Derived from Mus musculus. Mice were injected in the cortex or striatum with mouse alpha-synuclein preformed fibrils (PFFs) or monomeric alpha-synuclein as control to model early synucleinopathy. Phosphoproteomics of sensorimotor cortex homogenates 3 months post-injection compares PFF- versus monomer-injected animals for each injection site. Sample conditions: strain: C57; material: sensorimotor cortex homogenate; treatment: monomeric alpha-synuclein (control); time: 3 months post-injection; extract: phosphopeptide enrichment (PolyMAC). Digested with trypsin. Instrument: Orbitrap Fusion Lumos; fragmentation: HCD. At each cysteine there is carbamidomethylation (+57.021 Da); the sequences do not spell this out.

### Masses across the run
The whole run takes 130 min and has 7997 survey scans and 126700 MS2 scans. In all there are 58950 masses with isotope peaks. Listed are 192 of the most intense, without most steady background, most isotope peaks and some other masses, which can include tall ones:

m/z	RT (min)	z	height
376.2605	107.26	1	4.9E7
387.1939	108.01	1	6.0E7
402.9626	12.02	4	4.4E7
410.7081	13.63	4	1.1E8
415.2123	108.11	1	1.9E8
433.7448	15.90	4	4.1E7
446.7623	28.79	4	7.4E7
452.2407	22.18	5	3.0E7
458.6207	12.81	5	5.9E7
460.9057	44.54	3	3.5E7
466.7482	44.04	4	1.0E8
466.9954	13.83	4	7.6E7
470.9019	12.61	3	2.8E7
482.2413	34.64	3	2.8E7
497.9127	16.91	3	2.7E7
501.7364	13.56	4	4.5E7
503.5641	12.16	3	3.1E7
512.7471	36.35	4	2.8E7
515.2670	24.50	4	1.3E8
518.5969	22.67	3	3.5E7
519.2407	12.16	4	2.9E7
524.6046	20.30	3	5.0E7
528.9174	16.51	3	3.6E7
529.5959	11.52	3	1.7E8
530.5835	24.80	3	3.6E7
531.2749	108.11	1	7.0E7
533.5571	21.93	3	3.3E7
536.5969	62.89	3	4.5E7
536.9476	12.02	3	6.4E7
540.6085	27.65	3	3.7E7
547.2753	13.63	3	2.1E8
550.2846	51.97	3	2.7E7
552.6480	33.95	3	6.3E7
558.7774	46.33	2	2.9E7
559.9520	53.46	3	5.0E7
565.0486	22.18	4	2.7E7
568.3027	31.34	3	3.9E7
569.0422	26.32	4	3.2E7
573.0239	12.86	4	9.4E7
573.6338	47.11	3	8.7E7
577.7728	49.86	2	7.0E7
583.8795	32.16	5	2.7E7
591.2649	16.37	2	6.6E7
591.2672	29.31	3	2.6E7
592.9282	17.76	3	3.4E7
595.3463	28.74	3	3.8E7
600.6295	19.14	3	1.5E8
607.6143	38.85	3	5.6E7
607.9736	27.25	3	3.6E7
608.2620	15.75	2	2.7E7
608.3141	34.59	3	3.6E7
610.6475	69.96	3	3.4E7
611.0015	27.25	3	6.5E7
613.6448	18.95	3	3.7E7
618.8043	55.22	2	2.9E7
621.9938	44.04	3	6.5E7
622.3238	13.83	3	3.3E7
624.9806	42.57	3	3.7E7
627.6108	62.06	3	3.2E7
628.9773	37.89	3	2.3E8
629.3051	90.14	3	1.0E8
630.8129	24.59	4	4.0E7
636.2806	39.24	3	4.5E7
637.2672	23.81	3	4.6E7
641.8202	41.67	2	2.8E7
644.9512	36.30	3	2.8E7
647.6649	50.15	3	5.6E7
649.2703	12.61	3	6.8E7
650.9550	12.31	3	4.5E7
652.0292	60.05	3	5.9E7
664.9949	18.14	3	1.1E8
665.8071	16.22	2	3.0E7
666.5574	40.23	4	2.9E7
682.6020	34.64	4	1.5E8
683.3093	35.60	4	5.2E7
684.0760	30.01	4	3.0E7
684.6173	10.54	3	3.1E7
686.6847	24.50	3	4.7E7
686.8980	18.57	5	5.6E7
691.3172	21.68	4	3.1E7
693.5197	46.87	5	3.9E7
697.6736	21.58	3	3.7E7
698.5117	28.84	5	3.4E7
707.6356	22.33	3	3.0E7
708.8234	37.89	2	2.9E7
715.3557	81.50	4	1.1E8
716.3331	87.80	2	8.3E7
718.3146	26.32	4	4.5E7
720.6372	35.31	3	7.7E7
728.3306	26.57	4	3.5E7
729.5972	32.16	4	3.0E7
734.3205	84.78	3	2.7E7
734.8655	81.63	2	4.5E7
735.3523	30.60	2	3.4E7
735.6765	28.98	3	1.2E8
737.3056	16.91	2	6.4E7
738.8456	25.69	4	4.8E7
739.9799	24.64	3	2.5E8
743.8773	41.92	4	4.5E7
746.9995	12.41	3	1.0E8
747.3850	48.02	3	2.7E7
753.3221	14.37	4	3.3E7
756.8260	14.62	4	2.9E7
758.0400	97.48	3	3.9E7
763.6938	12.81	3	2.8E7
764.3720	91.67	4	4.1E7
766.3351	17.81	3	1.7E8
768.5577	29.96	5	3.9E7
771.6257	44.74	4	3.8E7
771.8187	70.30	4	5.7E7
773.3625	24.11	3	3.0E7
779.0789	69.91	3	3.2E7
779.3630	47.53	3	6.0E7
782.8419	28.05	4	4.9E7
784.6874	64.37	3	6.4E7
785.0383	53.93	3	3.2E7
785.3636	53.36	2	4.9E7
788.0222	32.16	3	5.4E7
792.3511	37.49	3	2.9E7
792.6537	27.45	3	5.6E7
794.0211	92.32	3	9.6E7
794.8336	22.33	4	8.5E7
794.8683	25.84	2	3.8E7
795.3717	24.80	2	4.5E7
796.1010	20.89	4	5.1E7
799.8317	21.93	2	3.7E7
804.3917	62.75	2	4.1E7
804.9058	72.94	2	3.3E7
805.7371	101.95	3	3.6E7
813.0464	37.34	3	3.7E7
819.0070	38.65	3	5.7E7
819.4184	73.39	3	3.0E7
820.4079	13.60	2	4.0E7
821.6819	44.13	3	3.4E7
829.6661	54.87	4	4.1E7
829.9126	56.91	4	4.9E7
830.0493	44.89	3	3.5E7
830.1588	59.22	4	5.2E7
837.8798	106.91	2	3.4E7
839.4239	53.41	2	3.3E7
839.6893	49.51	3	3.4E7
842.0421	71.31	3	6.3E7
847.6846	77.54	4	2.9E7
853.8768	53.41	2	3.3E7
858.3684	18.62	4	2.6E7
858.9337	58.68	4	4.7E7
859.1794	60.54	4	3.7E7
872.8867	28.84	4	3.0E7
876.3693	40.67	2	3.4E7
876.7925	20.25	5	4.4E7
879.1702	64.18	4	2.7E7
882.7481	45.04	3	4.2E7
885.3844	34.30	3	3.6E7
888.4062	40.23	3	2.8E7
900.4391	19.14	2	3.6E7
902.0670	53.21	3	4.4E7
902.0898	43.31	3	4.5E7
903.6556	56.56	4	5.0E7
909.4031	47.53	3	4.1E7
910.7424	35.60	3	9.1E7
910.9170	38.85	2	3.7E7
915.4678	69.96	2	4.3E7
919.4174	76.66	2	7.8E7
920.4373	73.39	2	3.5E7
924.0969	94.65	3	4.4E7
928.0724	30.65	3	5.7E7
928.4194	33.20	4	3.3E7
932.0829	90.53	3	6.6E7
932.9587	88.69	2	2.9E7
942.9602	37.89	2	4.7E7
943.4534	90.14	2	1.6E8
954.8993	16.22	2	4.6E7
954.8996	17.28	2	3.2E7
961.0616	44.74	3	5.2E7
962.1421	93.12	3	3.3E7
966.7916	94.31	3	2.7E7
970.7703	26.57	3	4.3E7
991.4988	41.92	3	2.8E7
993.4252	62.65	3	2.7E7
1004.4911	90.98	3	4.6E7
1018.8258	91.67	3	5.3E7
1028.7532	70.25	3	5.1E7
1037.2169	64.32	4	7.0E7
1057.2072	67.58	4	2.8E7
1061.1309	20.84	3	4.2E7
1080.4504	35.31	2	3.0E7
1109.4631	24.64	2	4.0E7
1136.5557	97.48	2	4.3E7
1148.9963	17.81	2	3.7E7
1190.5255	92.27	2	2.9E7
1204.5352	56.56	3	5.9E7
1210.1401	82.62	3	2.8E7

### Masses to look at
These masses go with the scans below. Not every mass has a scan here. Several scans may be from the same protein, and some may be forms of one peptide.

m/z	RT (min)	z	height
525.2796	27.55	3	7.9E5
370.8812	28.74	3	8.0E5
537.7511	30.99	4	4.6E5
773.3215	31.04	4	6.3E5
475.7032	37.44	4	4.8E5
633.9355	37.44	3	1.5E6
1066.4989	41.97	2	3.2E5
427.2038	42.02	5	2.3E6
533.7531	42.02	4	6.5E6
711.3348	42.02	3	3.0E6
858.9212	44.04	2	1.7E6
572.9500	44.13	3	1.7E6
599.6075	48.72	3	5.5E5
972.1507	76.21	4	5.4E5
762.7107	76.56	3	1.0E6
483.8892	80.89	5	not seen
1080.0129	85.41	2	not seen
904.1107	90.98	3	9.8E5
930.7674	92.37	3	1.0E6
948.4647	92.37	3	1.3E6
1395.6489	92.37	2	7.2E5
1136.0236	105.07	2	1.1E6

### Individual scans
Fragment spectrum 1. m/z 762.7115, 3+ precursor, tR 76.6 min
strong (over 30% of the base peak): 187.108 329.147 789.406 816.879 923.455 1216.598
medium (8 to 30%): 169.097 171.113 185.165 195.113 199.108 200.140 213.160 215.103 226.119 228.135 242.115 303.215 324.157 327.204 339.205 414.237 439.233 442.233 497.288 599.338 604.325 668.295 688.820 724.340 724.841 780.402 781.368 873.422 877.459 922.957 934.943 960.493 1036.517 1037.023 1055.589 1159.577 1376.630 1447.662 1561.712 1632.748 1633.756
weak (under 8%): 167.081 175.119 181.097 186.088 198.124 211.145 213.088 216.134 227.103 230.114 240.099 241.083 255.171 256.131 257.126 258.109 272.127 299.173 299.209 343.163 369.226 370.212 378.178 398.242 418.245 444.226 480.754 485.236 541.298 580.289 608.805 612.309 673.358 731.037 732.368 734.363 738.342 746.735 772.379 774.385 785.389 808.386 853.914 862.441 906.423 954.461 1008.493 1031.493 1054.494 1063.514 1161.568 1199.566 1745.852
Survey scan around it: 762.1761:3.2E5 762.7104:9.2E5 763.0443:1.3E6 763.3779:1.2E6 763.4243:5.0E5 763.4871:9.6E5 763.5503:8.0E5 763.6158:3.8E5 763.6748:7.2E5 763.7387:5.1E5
Peptide candidates:
1) DVGGIVLANACGPCIGQWDRK, 99%
From: Aconitate hydratase, mitochondrial (Aco2, Q99KI0)
Peak assignments: a2 187.108 | b4 329.147 | y10 1216.598 | y6 789.406 | y16²⁺ M+1 923.455 | y14²⁺ 816.879 | y11 1376.630 | y9 1159.577 | y2 303.215 | y15²⁺ 873.422 | y16²⁺ 922.957 | y19²⁺ M+1 1037.023 | b2 215.103 | int GGI 228.135 | y19²⁺ 1036.517 | int VGGI 327.204 | y11²⁺ 688.820 | y14 M+1 1633.756 | a5 414.237 | y13²⁺ 781.368 | b5 442.233 | y12 1447.662 | y12²⁺ M+1 724.841 | y4 604.325 | y13 1561.712 | y14 1632.748 | int GI 171.113 | int IV-CO 185.165 | y12²⁺ 724.340 | int IV 213.160 | b3 272.127 | int LAN 299.173 | y10-NH3 1199.566 | int LANA 370.212 | y6-NH3 772.379 | y10²⁺ 608.805 | y9²⁺ 580.289 | int AN 186.088 | y15 1745.852 | int ANA 257.126 | int VLAN 398.242 | y3 418.245 | b6 541.298

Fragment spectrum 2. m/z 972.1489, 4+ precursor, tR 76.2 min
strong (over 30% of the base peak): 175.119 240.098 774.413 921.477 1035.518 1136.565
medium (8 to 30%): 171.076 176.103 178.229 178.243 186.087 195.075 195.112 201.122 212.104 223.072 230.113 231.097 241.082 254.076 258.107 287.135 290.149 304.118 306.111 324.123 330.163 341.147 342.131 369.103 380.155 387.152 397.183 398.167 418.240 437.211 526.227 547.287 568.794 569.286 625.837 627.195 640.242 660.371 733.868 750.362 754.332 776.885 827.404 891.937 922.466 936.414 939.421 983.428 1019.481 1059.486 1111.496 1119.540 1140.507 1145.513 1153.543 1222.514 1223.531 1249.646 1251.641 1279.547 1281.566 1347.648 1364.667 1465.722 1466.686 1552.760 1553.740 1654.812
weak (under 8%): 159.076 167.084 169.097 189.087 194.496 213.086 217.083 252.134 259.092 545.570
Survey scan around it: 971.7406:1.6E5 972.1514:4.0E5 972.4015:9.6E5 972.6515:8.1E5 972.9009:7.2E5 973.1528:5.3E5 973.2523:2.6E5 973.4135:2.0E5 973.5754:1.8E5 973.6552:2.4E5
Peptide candidates:
1) EQTGQMADHLEGLS(ph)S(ph)DDEETSTDITNFNLEKDR, 90%
From: PAX3- and PAX7-binding protein 1 (Paxbp1, P58501)
Peak assignments: y9 1136.565 | b2-H2O 240.098 | y8 1035.518 | y1 175.119 | y7 921.477 | y6 774.413 | y12 1465.722 | y4 547.287 | y11 1364.667 | y10 1249.646 | b2-NH3 241.082 | y14²⁺ 827.404 | y13²⁺ 776.885 | b3-H2O 341.147 | y3 418.240 | y9-NH3 1119.540 | int QTG 287.135 | y5 660.371 | y15²⁺ 891.937 | y9²⁺ 568.794 | y13 1552.760 | b4-H2O 398.167 | b5-H2O 526.227 | b2 258.107 | b11-H2O 1222.514 | b12-H2O 1279.547 | y11-NH3 1347.648 | int TS-H2O 171.076 | int ADHL 437.211 | b3-NH3 342.131 | b10 1111.496 | y2 290.149 | a2 230.113 | int ET 231.097 | int TDI 330.163 | int GQ 186.087 | int TD 217.083 | int EE 259.092 | int TS 189.087 | int TG 159.076 | int ET-H2O 213.086

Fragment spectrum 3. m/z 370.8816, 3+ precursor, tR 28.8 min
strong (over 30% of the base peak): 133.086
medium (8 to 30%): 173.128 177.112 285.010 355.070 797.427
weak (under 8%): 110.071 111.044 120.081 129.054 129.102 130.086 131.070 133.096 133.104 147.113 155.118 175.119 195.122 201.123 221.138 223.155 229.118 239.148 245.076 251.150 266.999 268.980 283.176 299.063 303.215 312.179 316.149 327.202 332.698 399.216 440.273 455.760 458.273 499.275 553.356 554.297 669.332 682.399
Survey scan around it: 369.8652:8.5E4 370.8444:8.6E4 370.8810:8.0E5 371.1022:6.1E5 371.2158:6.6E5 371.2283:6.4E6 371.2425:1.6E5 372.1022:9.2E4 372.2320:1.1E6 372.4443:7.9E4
Peptide candidates:
1) LSLDELHRK, 99%
From: Sodium/potassium-transporting ATPase subunit alpha-1 (Atp1a1, Q8VDN2)
Peak assignments: a2 173.128 | y6 797.427 | y3 440.273 | imm H 110.071 | b2 201.123 | y1-H2O 129.102 | y4 553.356 | y5 682.399 | y6²⁺ 399.216 | y1 147.113 | y8²⁺ 499.275 | y2 303.215 | y7²⁺ 455.760 | int SLD 316.149 | y1-NH3 130.086 | y5-H2O²⁺ 332.698

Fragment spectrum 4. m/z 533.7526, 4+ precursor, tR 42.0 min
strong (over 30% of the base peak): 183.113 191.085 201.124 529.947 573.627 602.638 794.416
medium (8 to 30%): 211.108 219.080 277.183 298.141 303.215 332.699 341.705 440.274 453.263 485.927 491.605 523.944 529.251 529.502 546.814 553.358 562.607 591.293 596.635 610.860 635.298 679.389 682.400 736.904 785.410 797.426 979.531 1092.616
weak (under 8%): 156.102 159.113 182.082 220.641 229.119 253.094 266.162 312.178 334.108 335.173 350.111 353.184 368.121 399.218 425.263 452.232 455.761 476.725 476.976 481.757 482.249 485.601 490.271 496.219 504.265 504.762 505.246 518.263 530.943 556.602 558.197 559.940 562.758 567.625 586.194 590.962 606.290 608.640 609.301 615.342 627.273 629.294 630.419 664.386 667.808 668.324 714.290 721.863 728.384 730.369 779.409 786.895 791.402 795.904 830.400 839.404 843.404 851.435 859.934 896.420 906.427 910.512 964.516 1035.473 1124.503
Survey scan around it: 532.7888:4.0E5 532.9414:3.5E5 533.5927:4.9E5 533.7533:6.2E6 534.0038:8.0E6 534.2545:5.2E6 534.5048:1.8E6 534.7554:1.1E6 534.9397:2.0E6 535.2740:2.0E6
Compared with scan 3, the neutral mass is about 1021.36 Da heavier. The peaks in common include scan 3's y2, y3, y4, y5, y6, y6²⁺ and y7²⁺.
Peptide candidates:
1) EVSMDDHKLS(ph)LDELHRK, 99%
From: Sodium/potassium-transporting ATPase subunit alpha-1 (Atp1a1, Q8VDN2)
Peak assignments: a2 201.124 | y13-H3PO4²⁺ 794.416 | int SM-CO 191.085 | y3 440.274 | y11-H3PO4²⁺ 679.389 | y10-H3PO4²⁺ 610.860 | y4 553.358 | y4²⁺ 277.183 | y9-H3PO4²⁺ 546.814 | y5 682.400 | b3-H2O 298.141 | y6 797.426 | y5²⁺ 341.705 | y13³⁺ 562.607 | y15³⁺ 635.298 | y5-H2O²⁺ 332.699 | int SM 219.080 | b2-H2O 211.108 | y9-H3PO4 1092.616 | y12-H3PO4²⁺ 736.904 | y8-H3PO4 979.531 | precursor-H2O⁴⁺ M+1 529.502 | precursor-H2O⁴⁺ 529.251 | y11³⁺ 485.927 | y2 303.215 | y15⁴⁺ M+1 476.976 | y14³⁺ 606.290 | y15⁴⁺ 476.725 | y3²⁺ 220.641 | y8-H3PO4²⁺ 490.271 | int SMD 334.108 | int DDHK 496.219 | b10-H3PO4²⁺ 562.758 | y16³⁺ 668.324 | y5-H2O 664.386 | y11²⁺ 728.384 | y13²⁺ 843.404 | int DDH 368.121 | b2 229.119 | int DH 253.094 | y7²⁺ 455.761 | y6²⁺ 399.218 | b10-H3PO4 1124.503 | y7 910.512 | int HK 266.162 | y14-H3PO4²⁺ 859.934

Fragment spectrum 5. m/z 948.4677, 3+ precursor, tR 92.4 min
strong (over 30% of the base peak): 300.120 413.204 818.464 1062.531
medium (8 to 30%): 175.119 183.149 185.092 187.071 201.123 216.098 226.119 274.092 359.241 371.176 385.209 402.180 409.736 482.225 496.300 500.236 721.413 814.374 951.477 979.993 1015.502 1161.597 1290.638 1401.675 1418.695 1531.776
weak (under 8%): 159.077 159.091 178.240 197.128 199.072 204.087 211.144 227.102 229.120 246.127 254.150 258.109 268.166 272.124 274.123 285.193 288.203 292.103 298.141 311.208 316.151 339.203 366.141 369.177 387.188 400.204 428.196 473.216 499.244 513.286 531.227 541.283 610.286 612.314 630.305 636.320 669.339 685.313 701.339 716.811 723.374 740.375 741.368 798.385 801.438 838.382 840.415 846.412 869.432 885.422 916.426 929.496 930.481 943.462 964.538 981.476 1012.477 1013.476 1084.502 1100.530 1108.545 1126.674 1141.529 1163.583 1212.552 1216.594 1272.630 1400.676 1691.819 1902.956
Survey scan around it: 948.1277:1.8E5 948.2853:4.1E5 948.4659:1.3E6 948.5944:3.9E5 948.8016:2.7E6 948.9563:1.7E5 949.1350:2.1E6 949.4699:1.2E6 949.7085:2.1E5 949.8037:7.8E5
Peptide candidates:
1) (ac)-AADISQWAGPLCLQEVDEPPQHALR, 99%
From: Phosphatidylethanolamine-binding protein 1 (Pebp1, P70296)
Peak assignments: y7 818.464 | b3 300.120 | b4 413.204 | y9 1062.531 | y10 1161.597 | y11 1290.638 | y12 1418.695 | a4 385.209 | int AD 187.071 | b2 185.092 | y13 1531.776 | y6 721.413 | y17²⁺ 979.993 | b7 814.374 | b5-H2O 482.225 | y1 175.119 | int SQ 216.098 | b5 500.236 | y7²⁺ 409.736 | int IS 201.123 | int PLC 371.176 | int PL-CO 183.149 | y4 496.300 | y12-NH3 1401.675 | y3 359.241 | y16²⁺ 951.477 | int PQ 226.119 | y18²⁺ 1015.502 | int SQW 402.180 | y14 1691.819 | y7-NH3 801.438 | int PLCLQ 612.314 | y8-H2O 929.496 | int GPL 268.166 | y19²⁺ 1108.545 | y2 288.203 | int LC-CO 246.127 | a3 272.124 | y20-H2O²⁺ 1163.583 | b6-H2O 610.286 | int CLQE 531.227 | int PL 211.144 | int DIS-H2O 298.141 | int AGPL 339.203 | y14²⁺ 846.412 | imm W 159.091 | y12-NH3²⁺ 701.339 | y22²⁺ 1272.630 | int EP 227.102 | int AD-CO 159.077 | int DI 229.120 | int GPLC 428.196 | int LC 274.123 | int DIS 316.151 | int SQWA 473.216 | y8-NH3 930.481 | int QE 258.109 | int ADIS 387.188

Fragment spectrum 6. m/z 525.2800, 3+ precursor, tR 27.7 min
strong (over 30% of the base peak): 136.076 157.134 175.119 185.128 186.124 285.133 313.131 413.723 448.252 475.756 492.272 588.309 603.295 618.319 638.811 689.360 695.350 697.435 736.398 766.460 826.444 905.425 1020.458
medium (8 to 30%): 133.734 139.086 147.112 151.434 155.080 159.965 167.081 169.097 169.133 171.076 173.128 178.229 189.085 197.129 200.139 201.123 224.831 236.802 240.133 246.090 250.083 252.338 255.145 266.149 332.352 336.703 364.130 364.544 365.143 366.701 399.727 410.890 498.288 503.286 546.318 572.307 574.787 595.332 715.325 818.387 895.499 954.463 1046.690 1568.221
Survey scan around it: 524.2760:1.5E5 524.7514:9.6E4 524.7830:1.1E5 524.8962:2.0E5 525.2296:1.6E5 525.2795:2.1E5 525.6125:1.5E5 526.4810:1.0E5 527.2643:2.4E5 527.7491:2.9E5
Peptide candidates:
1) ALLAGKDSETGENIR, 99%
From: Stress-70 protein, mitochondrial (Hspa9, P38647)
Peak assignments: a2 157.134 | y12²⁺ 638.811 | y9 1020.458 | y13²⁺ 695.350 | y1 175.119 | y11²⁺ 603.295 | y5 588.309 | b2 185.128 | y6 689.360 | y8 905.425 | y10²⁺ 574.787 | y7 818.387 | y4²⁺ 266.149

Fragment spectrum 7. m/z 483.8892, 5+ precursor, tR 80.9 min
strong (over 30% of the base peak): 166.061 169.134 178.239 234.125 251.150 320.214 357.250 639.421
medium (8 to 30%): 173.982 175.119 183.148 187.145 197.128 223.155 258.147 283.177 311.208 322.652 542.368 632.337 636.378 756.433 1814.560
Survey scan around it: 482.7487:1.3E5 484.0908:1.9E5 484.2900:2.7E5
Peptide candidates:
1) IHPVDKLTIQGLKDFAPGKPLK, 60%
From: Aconitate hydratase, mitochondrial (Aco2, Q99KI0), if the peptide is right
Peak assignments: b2 251.150 | y6 639.421 | y3 357.250 | y6²⁺ 320.214 | int PV-CO 169.134 | a2 223.155 | y5 542.368 | int PGK 283.177 | int PV 197.128

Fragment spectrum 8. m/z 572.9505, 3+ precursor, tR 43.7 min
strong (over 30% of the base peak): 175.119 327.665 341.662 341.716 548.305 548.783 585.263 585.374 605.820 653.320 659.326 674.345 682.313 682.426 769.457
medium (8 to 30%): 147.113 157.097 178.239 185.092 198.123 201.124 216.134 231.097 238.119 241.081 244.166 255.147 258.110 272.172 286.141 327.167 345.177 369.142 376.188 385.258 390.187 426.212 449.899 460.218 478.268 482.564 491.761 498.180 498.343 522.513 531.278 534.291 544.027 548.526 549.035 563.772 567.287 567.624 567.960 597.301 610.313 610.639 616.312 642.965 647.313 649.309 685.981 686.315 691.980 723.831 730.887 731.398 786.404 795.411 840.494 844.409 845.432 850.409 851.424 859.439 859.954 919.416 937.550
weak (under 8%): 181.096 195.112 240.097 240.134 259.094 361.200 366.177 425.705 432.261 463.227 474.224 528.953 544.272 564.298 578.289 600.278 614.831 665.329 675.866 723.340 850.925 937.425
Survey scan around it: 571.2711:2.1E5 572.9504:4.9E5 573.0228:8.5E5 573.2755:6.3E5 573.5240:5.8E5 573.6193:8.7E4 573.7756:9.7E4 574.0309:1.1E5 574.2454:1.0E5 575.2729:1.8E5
Peptide candidates:
1) KGSDGAS(ph)PPASPSIIPR, 90%
2) KGS(ph)DGASPPASPSIIPR, 5%
Too few site-determining ions to place the modification firmly.
From: Mitogen-activated protein kinase kinase kinase 10 (Map3k10, Q66L42)
Peak assignments, taking the likeliest candidate: y6 682.426 | y5 585.374 | y6²⁺ 341.716 | b15-H3PO4²⁺ 674.345 | y1 175.119 | b7-H3PO4 585.263 | b8-H3PO4²⁺ 341.662 | y7 769.457 | b8-H3PO4 682.313 | y2 272.172 | b10-H3PO4 850.409 | y4 498.343 | y8 840.494 | y9 937.550 | b9-H3PO4²⁺ 390.187 | y3 385.258 | b3-H2O 255.147 | b10-H3PO4²⁺ 425.705 | y13²⁺ 665.329 | b15²⁺ 723.340

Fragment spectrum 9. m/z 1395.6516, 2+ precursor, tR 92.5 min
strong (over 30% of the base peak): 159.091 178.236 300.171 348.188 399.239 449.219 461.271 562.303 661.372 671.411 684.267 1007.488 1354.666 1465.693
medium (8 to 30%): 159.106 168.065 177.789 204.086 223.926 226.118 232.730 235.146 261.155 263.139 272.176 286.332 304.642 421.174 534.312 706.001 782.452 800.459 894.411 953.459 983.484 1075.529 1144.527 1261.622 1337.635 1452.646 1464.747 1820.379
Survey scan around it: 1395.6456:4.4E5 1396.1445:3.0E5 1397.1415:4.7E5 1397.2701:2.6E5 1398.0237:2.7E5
Peptide candidates:
1) YVWLVYEQEQPLS(ph)CDEPILSNK, 90%
From: Phosphatidylethanolamine-binding protein 1 (Pebp1, P70296)
Peak assignments: y6 671.411 | y12-H3PO4 1354.666 | b4 562.303 | b3 449.219 | imm W 159.091 | y3 348.188 | y4 461.271 | b5 661.372 | int VWL 399.239 | int WL 300.171 | y10-H3PO4 1144.527 | a4 534.312 | int QP 226.118 | y2 261.155 | int WL-CO 272.176 | int YEQ 421.174 | y7 800.459 | y12 1452.646 | b2 263.139 | y7-H2O 782.452 | a2 235.146

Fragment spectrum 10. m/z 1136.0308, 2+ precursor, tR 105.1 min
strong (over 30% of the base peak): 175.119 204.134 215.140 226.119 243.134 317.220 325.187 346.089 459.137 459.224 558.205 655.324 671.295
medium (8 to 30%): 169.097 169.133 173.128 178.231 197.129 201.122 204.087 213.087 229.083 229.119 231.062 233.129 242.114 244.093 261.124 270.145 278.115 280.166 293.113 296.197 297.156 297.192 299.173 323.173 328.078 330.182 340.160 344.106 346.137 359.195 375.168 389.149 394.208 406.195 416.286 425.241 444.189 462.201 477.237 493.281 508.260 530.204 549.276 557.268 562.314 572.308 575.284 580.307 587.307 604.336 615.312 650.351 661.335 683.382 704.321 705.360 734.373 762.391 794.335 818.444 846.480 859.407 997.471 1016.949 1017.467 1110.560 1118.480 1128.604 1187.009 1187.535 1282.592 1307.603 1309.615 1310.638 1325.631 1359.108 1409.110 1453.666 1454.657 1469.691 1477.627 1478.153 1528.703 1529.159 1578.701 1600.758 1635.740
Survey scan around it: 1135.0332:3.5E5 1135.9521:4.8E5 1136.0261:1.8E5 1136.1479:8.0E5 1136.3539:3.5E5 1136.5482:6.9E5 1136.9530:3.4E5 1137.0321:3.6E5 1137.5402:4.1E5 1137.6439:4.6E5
Peptide candidates:
1) (ac)-ADDDVLFEDVYELCEVIGK, 99%
From: Peripheral plasma membrane protein CASK (Cask, O70589)
Peak assignments: b4 459.137 | int DDD 346.089 | b5 558.205 | y2 204.134 | b6 671.295 | y3 317.220 | y7 818.444 | y9 1110.560 | b2 229.083 | y6 705.360 | int CEV 389.149 | y13 1600.758 | b3 344.106 | y4 416.286 | int YEL 406.195

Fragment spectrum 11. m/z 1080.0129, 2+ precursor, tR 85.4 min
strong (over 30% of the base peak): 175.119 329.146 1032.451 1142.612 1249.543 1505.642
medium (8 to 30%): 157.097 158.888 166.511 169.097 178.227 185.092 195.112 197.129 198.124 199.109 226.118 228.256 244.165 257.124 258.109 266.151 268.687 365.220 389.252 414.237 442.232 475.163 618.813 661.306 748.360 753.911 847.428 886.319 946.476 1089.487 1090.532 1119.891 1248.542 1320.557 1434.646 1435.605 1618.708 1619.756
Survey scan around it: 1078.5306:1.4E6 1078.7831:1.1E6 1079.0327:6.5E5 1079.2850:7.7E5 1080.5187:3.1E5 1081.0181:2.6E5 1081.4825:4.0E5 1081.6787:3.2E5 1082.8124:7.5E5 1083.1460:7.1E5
Peptide candidates:
1) DVGGIVLANACGPCIGQ(deam)WDR, 25%
2) DVGGIVLAN(deam)ACGPCIGQWDR, 5%
Too few site-determining ions to place the modification firmly.
From: Aconitate hydratase, mitochondrial (Aco2, Q99KI0), if the peptide is right
Peak assignments, taking the likeliest candidate: y13 1505.642 | y1 175.119 | b4 329.146 | y8 1032.451 | b5 442.232 | y11 1320.557 | a5 414.237 | int ANA 257.124 | y14 1618.708 | y9 1089.487

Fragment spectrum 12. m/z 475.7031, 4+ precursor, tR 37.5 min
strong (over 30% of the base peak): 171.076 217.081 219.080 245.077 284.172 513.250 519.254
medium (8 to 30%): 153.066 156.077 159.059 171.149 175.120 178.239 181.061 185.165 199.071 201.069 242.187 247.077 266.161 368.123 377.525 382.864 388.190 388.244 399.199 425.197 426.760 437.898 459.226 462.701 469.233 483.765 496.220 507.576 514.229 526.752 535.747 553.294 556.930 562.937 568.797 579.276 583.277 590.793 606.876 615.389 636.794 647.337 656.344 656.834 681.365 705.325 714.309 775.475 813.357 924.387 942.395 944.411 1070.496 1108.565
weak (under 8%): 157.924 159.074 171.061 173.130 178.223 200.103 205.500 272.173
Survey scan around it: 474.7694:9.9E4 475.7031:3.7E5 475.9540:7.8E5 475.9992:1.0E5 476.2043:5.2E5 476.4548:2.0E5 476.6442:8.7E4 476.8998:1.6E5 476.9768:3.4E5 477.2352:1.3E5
Peptide candidates:
1) DMDELKKEVS(ph)MDDHK, 99%
From: Sodium/potassium-transporting ATPase subunit alpha-1 (Atp1a1, Q8VDN2)
Peak assignments: a2 219.080 | y2 284.172 | y2-H2O 266.161 | b6-H2O 714.309 | y4 514.229 | y11-H3PO4²⁺ 656.344 | y9-H3PO4²⁺ 535.747 | y8-H3PO4 942.395 | y7-H3PO4 813.357 | y4-H2O 496.220 | y11²⁺ 705.325 | y9-H3PO4 1070.496 | b2 247.077 | y3 399.199 | b10-H3PO4²⁺ 579.276 | int DDH 368.123 | y3²⁺ 200.103

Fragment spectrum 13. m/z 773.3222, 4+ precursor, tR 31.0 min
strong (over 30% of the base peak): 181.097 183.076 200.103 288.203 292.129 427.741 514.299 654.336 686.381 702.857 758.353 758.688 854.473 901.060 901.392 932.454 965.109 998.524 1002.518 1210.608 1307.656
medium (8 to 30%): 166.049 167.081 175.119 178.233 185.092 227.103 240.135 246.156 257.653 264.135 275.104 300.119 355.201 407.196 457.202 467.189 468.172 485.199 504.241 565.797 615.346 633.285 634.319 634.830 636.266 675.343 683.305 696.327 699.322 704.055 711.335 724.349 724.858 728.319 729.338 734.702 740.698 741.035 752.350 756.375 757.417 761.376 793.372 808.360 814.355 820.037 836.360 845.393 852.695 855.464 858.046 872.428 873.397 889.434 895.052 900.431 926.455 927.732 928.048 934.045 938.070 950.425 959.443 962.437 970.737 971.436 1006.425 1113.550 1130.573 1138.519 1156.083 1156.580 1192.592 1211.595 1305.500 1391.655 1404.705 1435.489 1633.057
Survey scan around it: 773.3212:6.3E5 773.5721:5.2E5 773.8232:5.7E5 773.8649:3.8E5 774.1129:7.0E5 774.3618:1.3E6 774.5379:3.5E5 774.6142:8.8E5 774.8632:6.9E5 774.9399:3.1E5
Peptide candidates:
1) YQEDSDPERSDY(ph)EEHQLQKEEEAR, 60%
2) YQEDS(ph)DPERSDYEEHQLQKEEEAR, 15%
3) YQEDSDPERS(ph)DYEEHQLQKEEEAR, 15%
Too few site-determining ions to place the modification firmly.
From: RNA demethylase ALKBH5 (Alkbh5, Q3TSG4)
Peak assignments, taking the likeliest candidate: y8 1002.518 | b2 292.129 | y7 889.434 | y2 246.156 | y6 761.376 | y1 175.119 | y9 1130.573 | y5 633.285 | y10²⁺ 634.319 | y4 504.241 | y9-NH3 1113.550 | b2-NH3 275.104 | b11-NH3 1305.500 | y9²⁺ 565.797 | a2 264.135

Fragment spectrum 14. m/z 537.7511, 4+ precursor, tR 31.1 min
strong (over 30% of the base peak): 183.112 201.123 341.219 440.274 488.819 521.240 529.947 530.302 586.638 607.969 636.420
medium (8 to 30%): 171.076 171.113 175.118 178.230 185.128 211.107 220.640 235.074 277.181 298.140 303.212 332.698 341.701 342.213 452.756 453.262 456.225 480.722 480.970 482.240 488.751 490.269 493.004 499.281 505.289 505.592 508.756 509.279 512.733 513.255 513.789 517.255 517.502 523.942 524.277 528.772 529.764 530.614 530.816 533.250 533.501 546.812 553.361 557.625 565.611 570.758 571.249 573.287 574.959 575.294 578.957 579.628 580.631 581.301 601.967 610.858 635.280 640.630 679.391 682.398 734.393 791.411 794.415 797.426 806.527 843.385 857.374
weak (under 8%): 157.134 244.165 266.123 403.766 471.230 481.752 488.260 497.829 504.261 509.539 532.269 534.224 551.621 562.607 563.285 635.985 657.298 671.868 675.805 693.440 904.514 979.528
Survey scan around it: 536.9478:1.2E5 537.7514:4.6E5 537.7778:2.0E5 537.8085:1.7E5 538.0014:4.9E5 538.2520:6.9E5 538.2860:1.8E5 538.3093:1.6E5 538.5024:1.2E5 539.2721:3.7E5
Relative to scan 4, the neutral mass is about 15.99 Da heavier. Shared peaks include that scan's y3, y3²⁺, y4, y4²⁺, y5, y5²⁺, y6 and y13³⁺. Moved by the same mass, divided by the ion's charge: scan 4's y15³⁺ to 640.630, y15⁴⁺ to 480.722.
Peptide candidates:
1) EVSM(ox)DDHKLS(ph)LDELHRK, 99%
From: Sodium/potassium-transporting ATPase subunit alpha-1 (Atp1a1, Q8VDN2)
Peak assignments: a2 201.123 | y3 440.274 | y13-H3PO4²⁺ 794.415 | y5 682.398 | y9-H3PO4²⁺ 546.812 | y10-H3PO4²⁺ 610.858 | y4²⁺ 277.181 | precursor-NH3⁴⁺ 533.501 | y4 553.361 | y6 797.426 | y8-H3PO4²⁺ 490.269 | b3-H2O 298.140 | y5-H2O²⁺ 332.698 | precursor-H2O⁴⁺ 533.250 | y15³⁺ 640.630 | y11-H3PO4²⁺ 679.391 | y2 303.212 | y5²⁺ 341.701 | precursor-H3PO4⁴⁺ 513.255 | b2-H2O 211.107 | y3²⁺ 220.640 | b10-H3PO4²⁺ 570.758 | y15⁴⁺ 480.722 | y15⁴⁺ M+1 480.970 | y8-H3PO4 979.528 | y13³⁺ 562.607

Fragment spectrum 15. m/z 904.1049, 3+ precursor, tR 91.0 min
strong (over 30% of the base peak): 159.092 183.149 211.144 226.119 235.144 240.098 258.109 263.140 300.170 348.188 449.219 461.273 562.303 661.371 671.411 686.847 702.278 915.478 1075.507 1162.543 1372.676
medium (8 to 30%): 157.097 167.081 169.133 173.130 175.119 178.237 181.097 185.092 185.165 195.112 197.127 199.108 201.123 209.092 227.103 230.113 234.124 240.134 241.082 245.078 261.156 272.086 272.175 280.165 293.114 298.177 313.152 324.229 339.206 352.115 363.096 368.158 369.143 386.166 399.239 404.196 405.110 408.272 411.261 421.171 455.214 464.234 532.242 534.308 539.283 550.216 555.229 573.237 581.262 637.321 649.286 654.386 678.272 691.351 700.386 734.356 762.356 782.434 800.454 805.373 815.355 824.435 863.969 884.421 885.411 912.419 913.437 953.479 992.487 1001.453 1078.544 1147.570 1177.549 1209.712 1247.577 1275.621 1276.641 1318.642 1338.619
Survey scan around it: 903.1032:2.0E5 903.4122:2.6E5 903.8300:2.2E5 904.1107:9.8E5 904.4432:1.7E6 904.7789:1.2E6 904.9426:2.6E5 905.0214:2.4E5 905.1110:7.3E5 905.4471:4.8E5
Against scan 9, the neutral mass is about 80.00 Da lighter. Shared peaks include scan 9's b3, b4, b5, y2, y3, y4, y6 and y7. Moved by the same mass: that scan's y12 to 1372.676.
Peptide candidates:
1) YVWLVYEQEQPLSCDEPILSNK, 90%
From: Phosphatidylethanolamine-binding protein 1 (Pebp1, P70296)
Peak assignments: y10 1162.543 | y6 671.411 | y12 1372.676 | b3 449.219 | imm W 159.092 | b4 562.303 | int PL-CO 183.149 | y3 348.188 | a2 235.144 | y4 461.273 | int PL 211.144 | b2 263.140 | int EQ 258.109 | b5 661.371 | int PLSCDE 702.278 | int WL 300.170 | y9 1075.507 | int QP 226.119 | int EQ-H2O 240.098 | y8 915.478 | y12²⁺ 686.847 | int VWL 399.239 | int WL-CO 272.175 | int YEQ 421.171 | int YEQE 550.216 | int PLSCD 573.237 | int EP 227.103 | y2 261.156 | int PLS 298.177 | y11 1275.621 | b7 953.479 | int EP-CO 199.108 | int QEQ 386.166 | int QEQ-H2O 368.158 | int YE 293.114 | int DEPI 455.214 | int LS 201.123 | y7 800.454 | b6 824.435 | int LS-CO 173.130 | int PLS-H2O 280.165 | int PIL 324.229 | a4 534.308 | y6-NH3 654.386 | int EP-H2O 209.092 | int DE 245.078 | int PILS 411.261 | int EQ-CO 230.113 | int SCD 363.096 | int CDE 405.110

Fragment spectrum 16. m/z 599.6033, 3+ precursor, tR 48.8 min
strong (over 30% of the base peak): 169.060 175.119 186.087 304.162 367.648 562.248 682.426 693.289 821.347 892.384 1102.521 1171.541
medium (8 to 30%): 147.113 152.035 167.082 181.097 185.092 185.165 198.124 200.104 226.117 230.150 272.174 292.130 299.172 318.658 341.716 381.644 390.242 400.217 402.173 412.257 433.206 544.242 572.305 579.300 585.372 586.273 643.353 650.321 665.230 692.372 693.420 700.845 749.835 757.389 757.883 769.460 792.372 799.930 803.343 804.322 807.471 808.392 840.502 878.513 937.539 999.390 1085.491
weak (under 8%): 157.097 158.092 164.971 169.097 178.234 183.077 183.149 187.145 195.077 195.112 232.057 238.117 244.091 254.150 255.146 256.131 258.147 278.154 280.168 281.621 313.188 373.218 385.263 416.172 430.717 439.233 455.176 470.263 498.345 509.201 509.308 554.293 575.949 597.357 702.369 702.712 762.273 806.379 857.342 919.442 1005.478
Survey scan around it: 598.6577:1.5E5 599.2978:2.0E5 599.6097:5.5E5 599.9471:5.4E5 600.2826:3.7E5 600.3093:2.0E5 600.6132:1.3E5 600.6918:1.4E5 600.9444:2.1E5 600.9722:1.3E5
Relative to scan 8, the neutral mass is about 79.96 Da heavier. Recurring here: that scan's y3, y4, y5, y6, y6²⁺, y7, y8 and y9.
Peptide candidates:
1) KGS(ph)DGAS(ph)PPASPSIIPR, 99%
From: Mitogen-activated protein kinase kinase kinase 10 (Map3k10, Q66L42)
Peak assignments: y6 682.426 | y1 175.119 | y7 769.460 | y6²⁺ 341.716 | y5 585.372 | b8-H3PO4²⁺ 381.644 | b16-NH3²⁺ 803.343 | b7-H3PO4 665.230 | y9 937.539 | y8 840.502 | y2 272.174 | b8-H3PO4 762.273 | y4 498.345 | b11-H3PO4²⁺ 509.201 | y1-NH3 158.092 | y3 385.263 | b2-NH3 169.097 | b3-H3PO4 255.146

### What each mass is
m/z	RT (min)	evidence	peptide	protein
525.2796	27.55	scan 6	ALLAGKDSETGENIR	Hspa9
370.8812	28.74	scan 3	LSLDELHRK	Atp1a1
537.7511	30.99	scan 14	EVSM(ox)DDHKLS(ph)LDELHRK	Atp1a1
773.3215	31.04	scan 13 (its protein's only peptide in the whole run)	YQEDSDPERSDY(ph)EEHQLQKEEEAR (site uncertain)	Alkbh5 (rests on one peptide)
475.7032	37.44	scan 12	DMDELKKEVS(ph)MDDHK	Atp1a1
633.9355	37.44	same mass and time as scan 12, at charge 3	DMDELKKEVS(ph)MDDHK	Atp1a1
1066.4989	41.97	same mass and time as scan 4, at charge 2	EVSMDDHKLS(ph)LDELHRK	Atp1a1
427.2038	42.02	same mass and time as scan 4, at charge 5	EVSMDDHKLS(ph)LDELHRK	Atp1a1
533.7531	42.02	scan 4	EVSMDDHKLS(ph)LDELHRK	Atp1a1
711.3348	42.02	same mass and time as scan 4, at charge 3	EVSMDDHKLS(ph)LDELHRK	Atp1a1
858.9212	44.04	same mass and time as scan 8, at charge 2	KGSDGAS(ph)PPASPSIIPR (site uncertain)	Map3k10
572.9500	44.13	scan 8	KGSDGAS(ph)PPASPSIIPR (site uncertain)	Map3k10
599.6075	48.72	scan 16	KGS(ph)DGAS(ph)PPASPSIIPR	Map3k10
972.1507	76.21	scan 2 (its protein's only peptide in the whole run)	EQTGQMADHLEGLS(ph)S(ph)DDEETSTDITNFNLEKDR	Paxbp1 (rests on one peptide)
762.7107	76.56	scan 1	DVGGIVLANACGPCIGQWDRK	Aco2
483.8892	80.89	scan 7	IHPVDKLTIQGLKDFAPGKPLK (uncertain)	Aco2, if the peptide is right
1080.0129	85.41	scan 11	DVGGIVLANACGPCIGQ(deam)WDR (only a guess)	Aco2, if the peptide is right
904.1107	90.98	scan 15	YVWLVYEQEQPLSCDEPILSNK	Pebp1
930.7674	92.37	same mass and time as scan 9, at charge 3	YVWLVYEQEQPLS(ph)CDEPILSNK	Pebp1
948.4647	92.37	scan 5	(ac)-AADISQWAGPLCLQEVDEPPQHALR	Pebp1
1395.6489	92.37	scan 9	YVWLVYEQEQPLS(ph)CDEPILSNK	Pebp1
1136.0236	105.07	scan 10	(ac)-ADDDVLFEDVYELCEVIGK	Cask

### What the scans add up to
- Scans 3, 4, 12 and 14: 3 peptides of Sodium/potassium-transporting ATPase subunit alpha-1 (Atp1a1, Q8VDN2). These scans cover residues 31-54 of its 1023 residues.
- Scans 5, 9 and 15: 2 peptides of Phosphatidylethanolamine-binding protein 1 (Pebp1, P70296). These scans cover residues 2-26 and 120-141 of its 187 residues.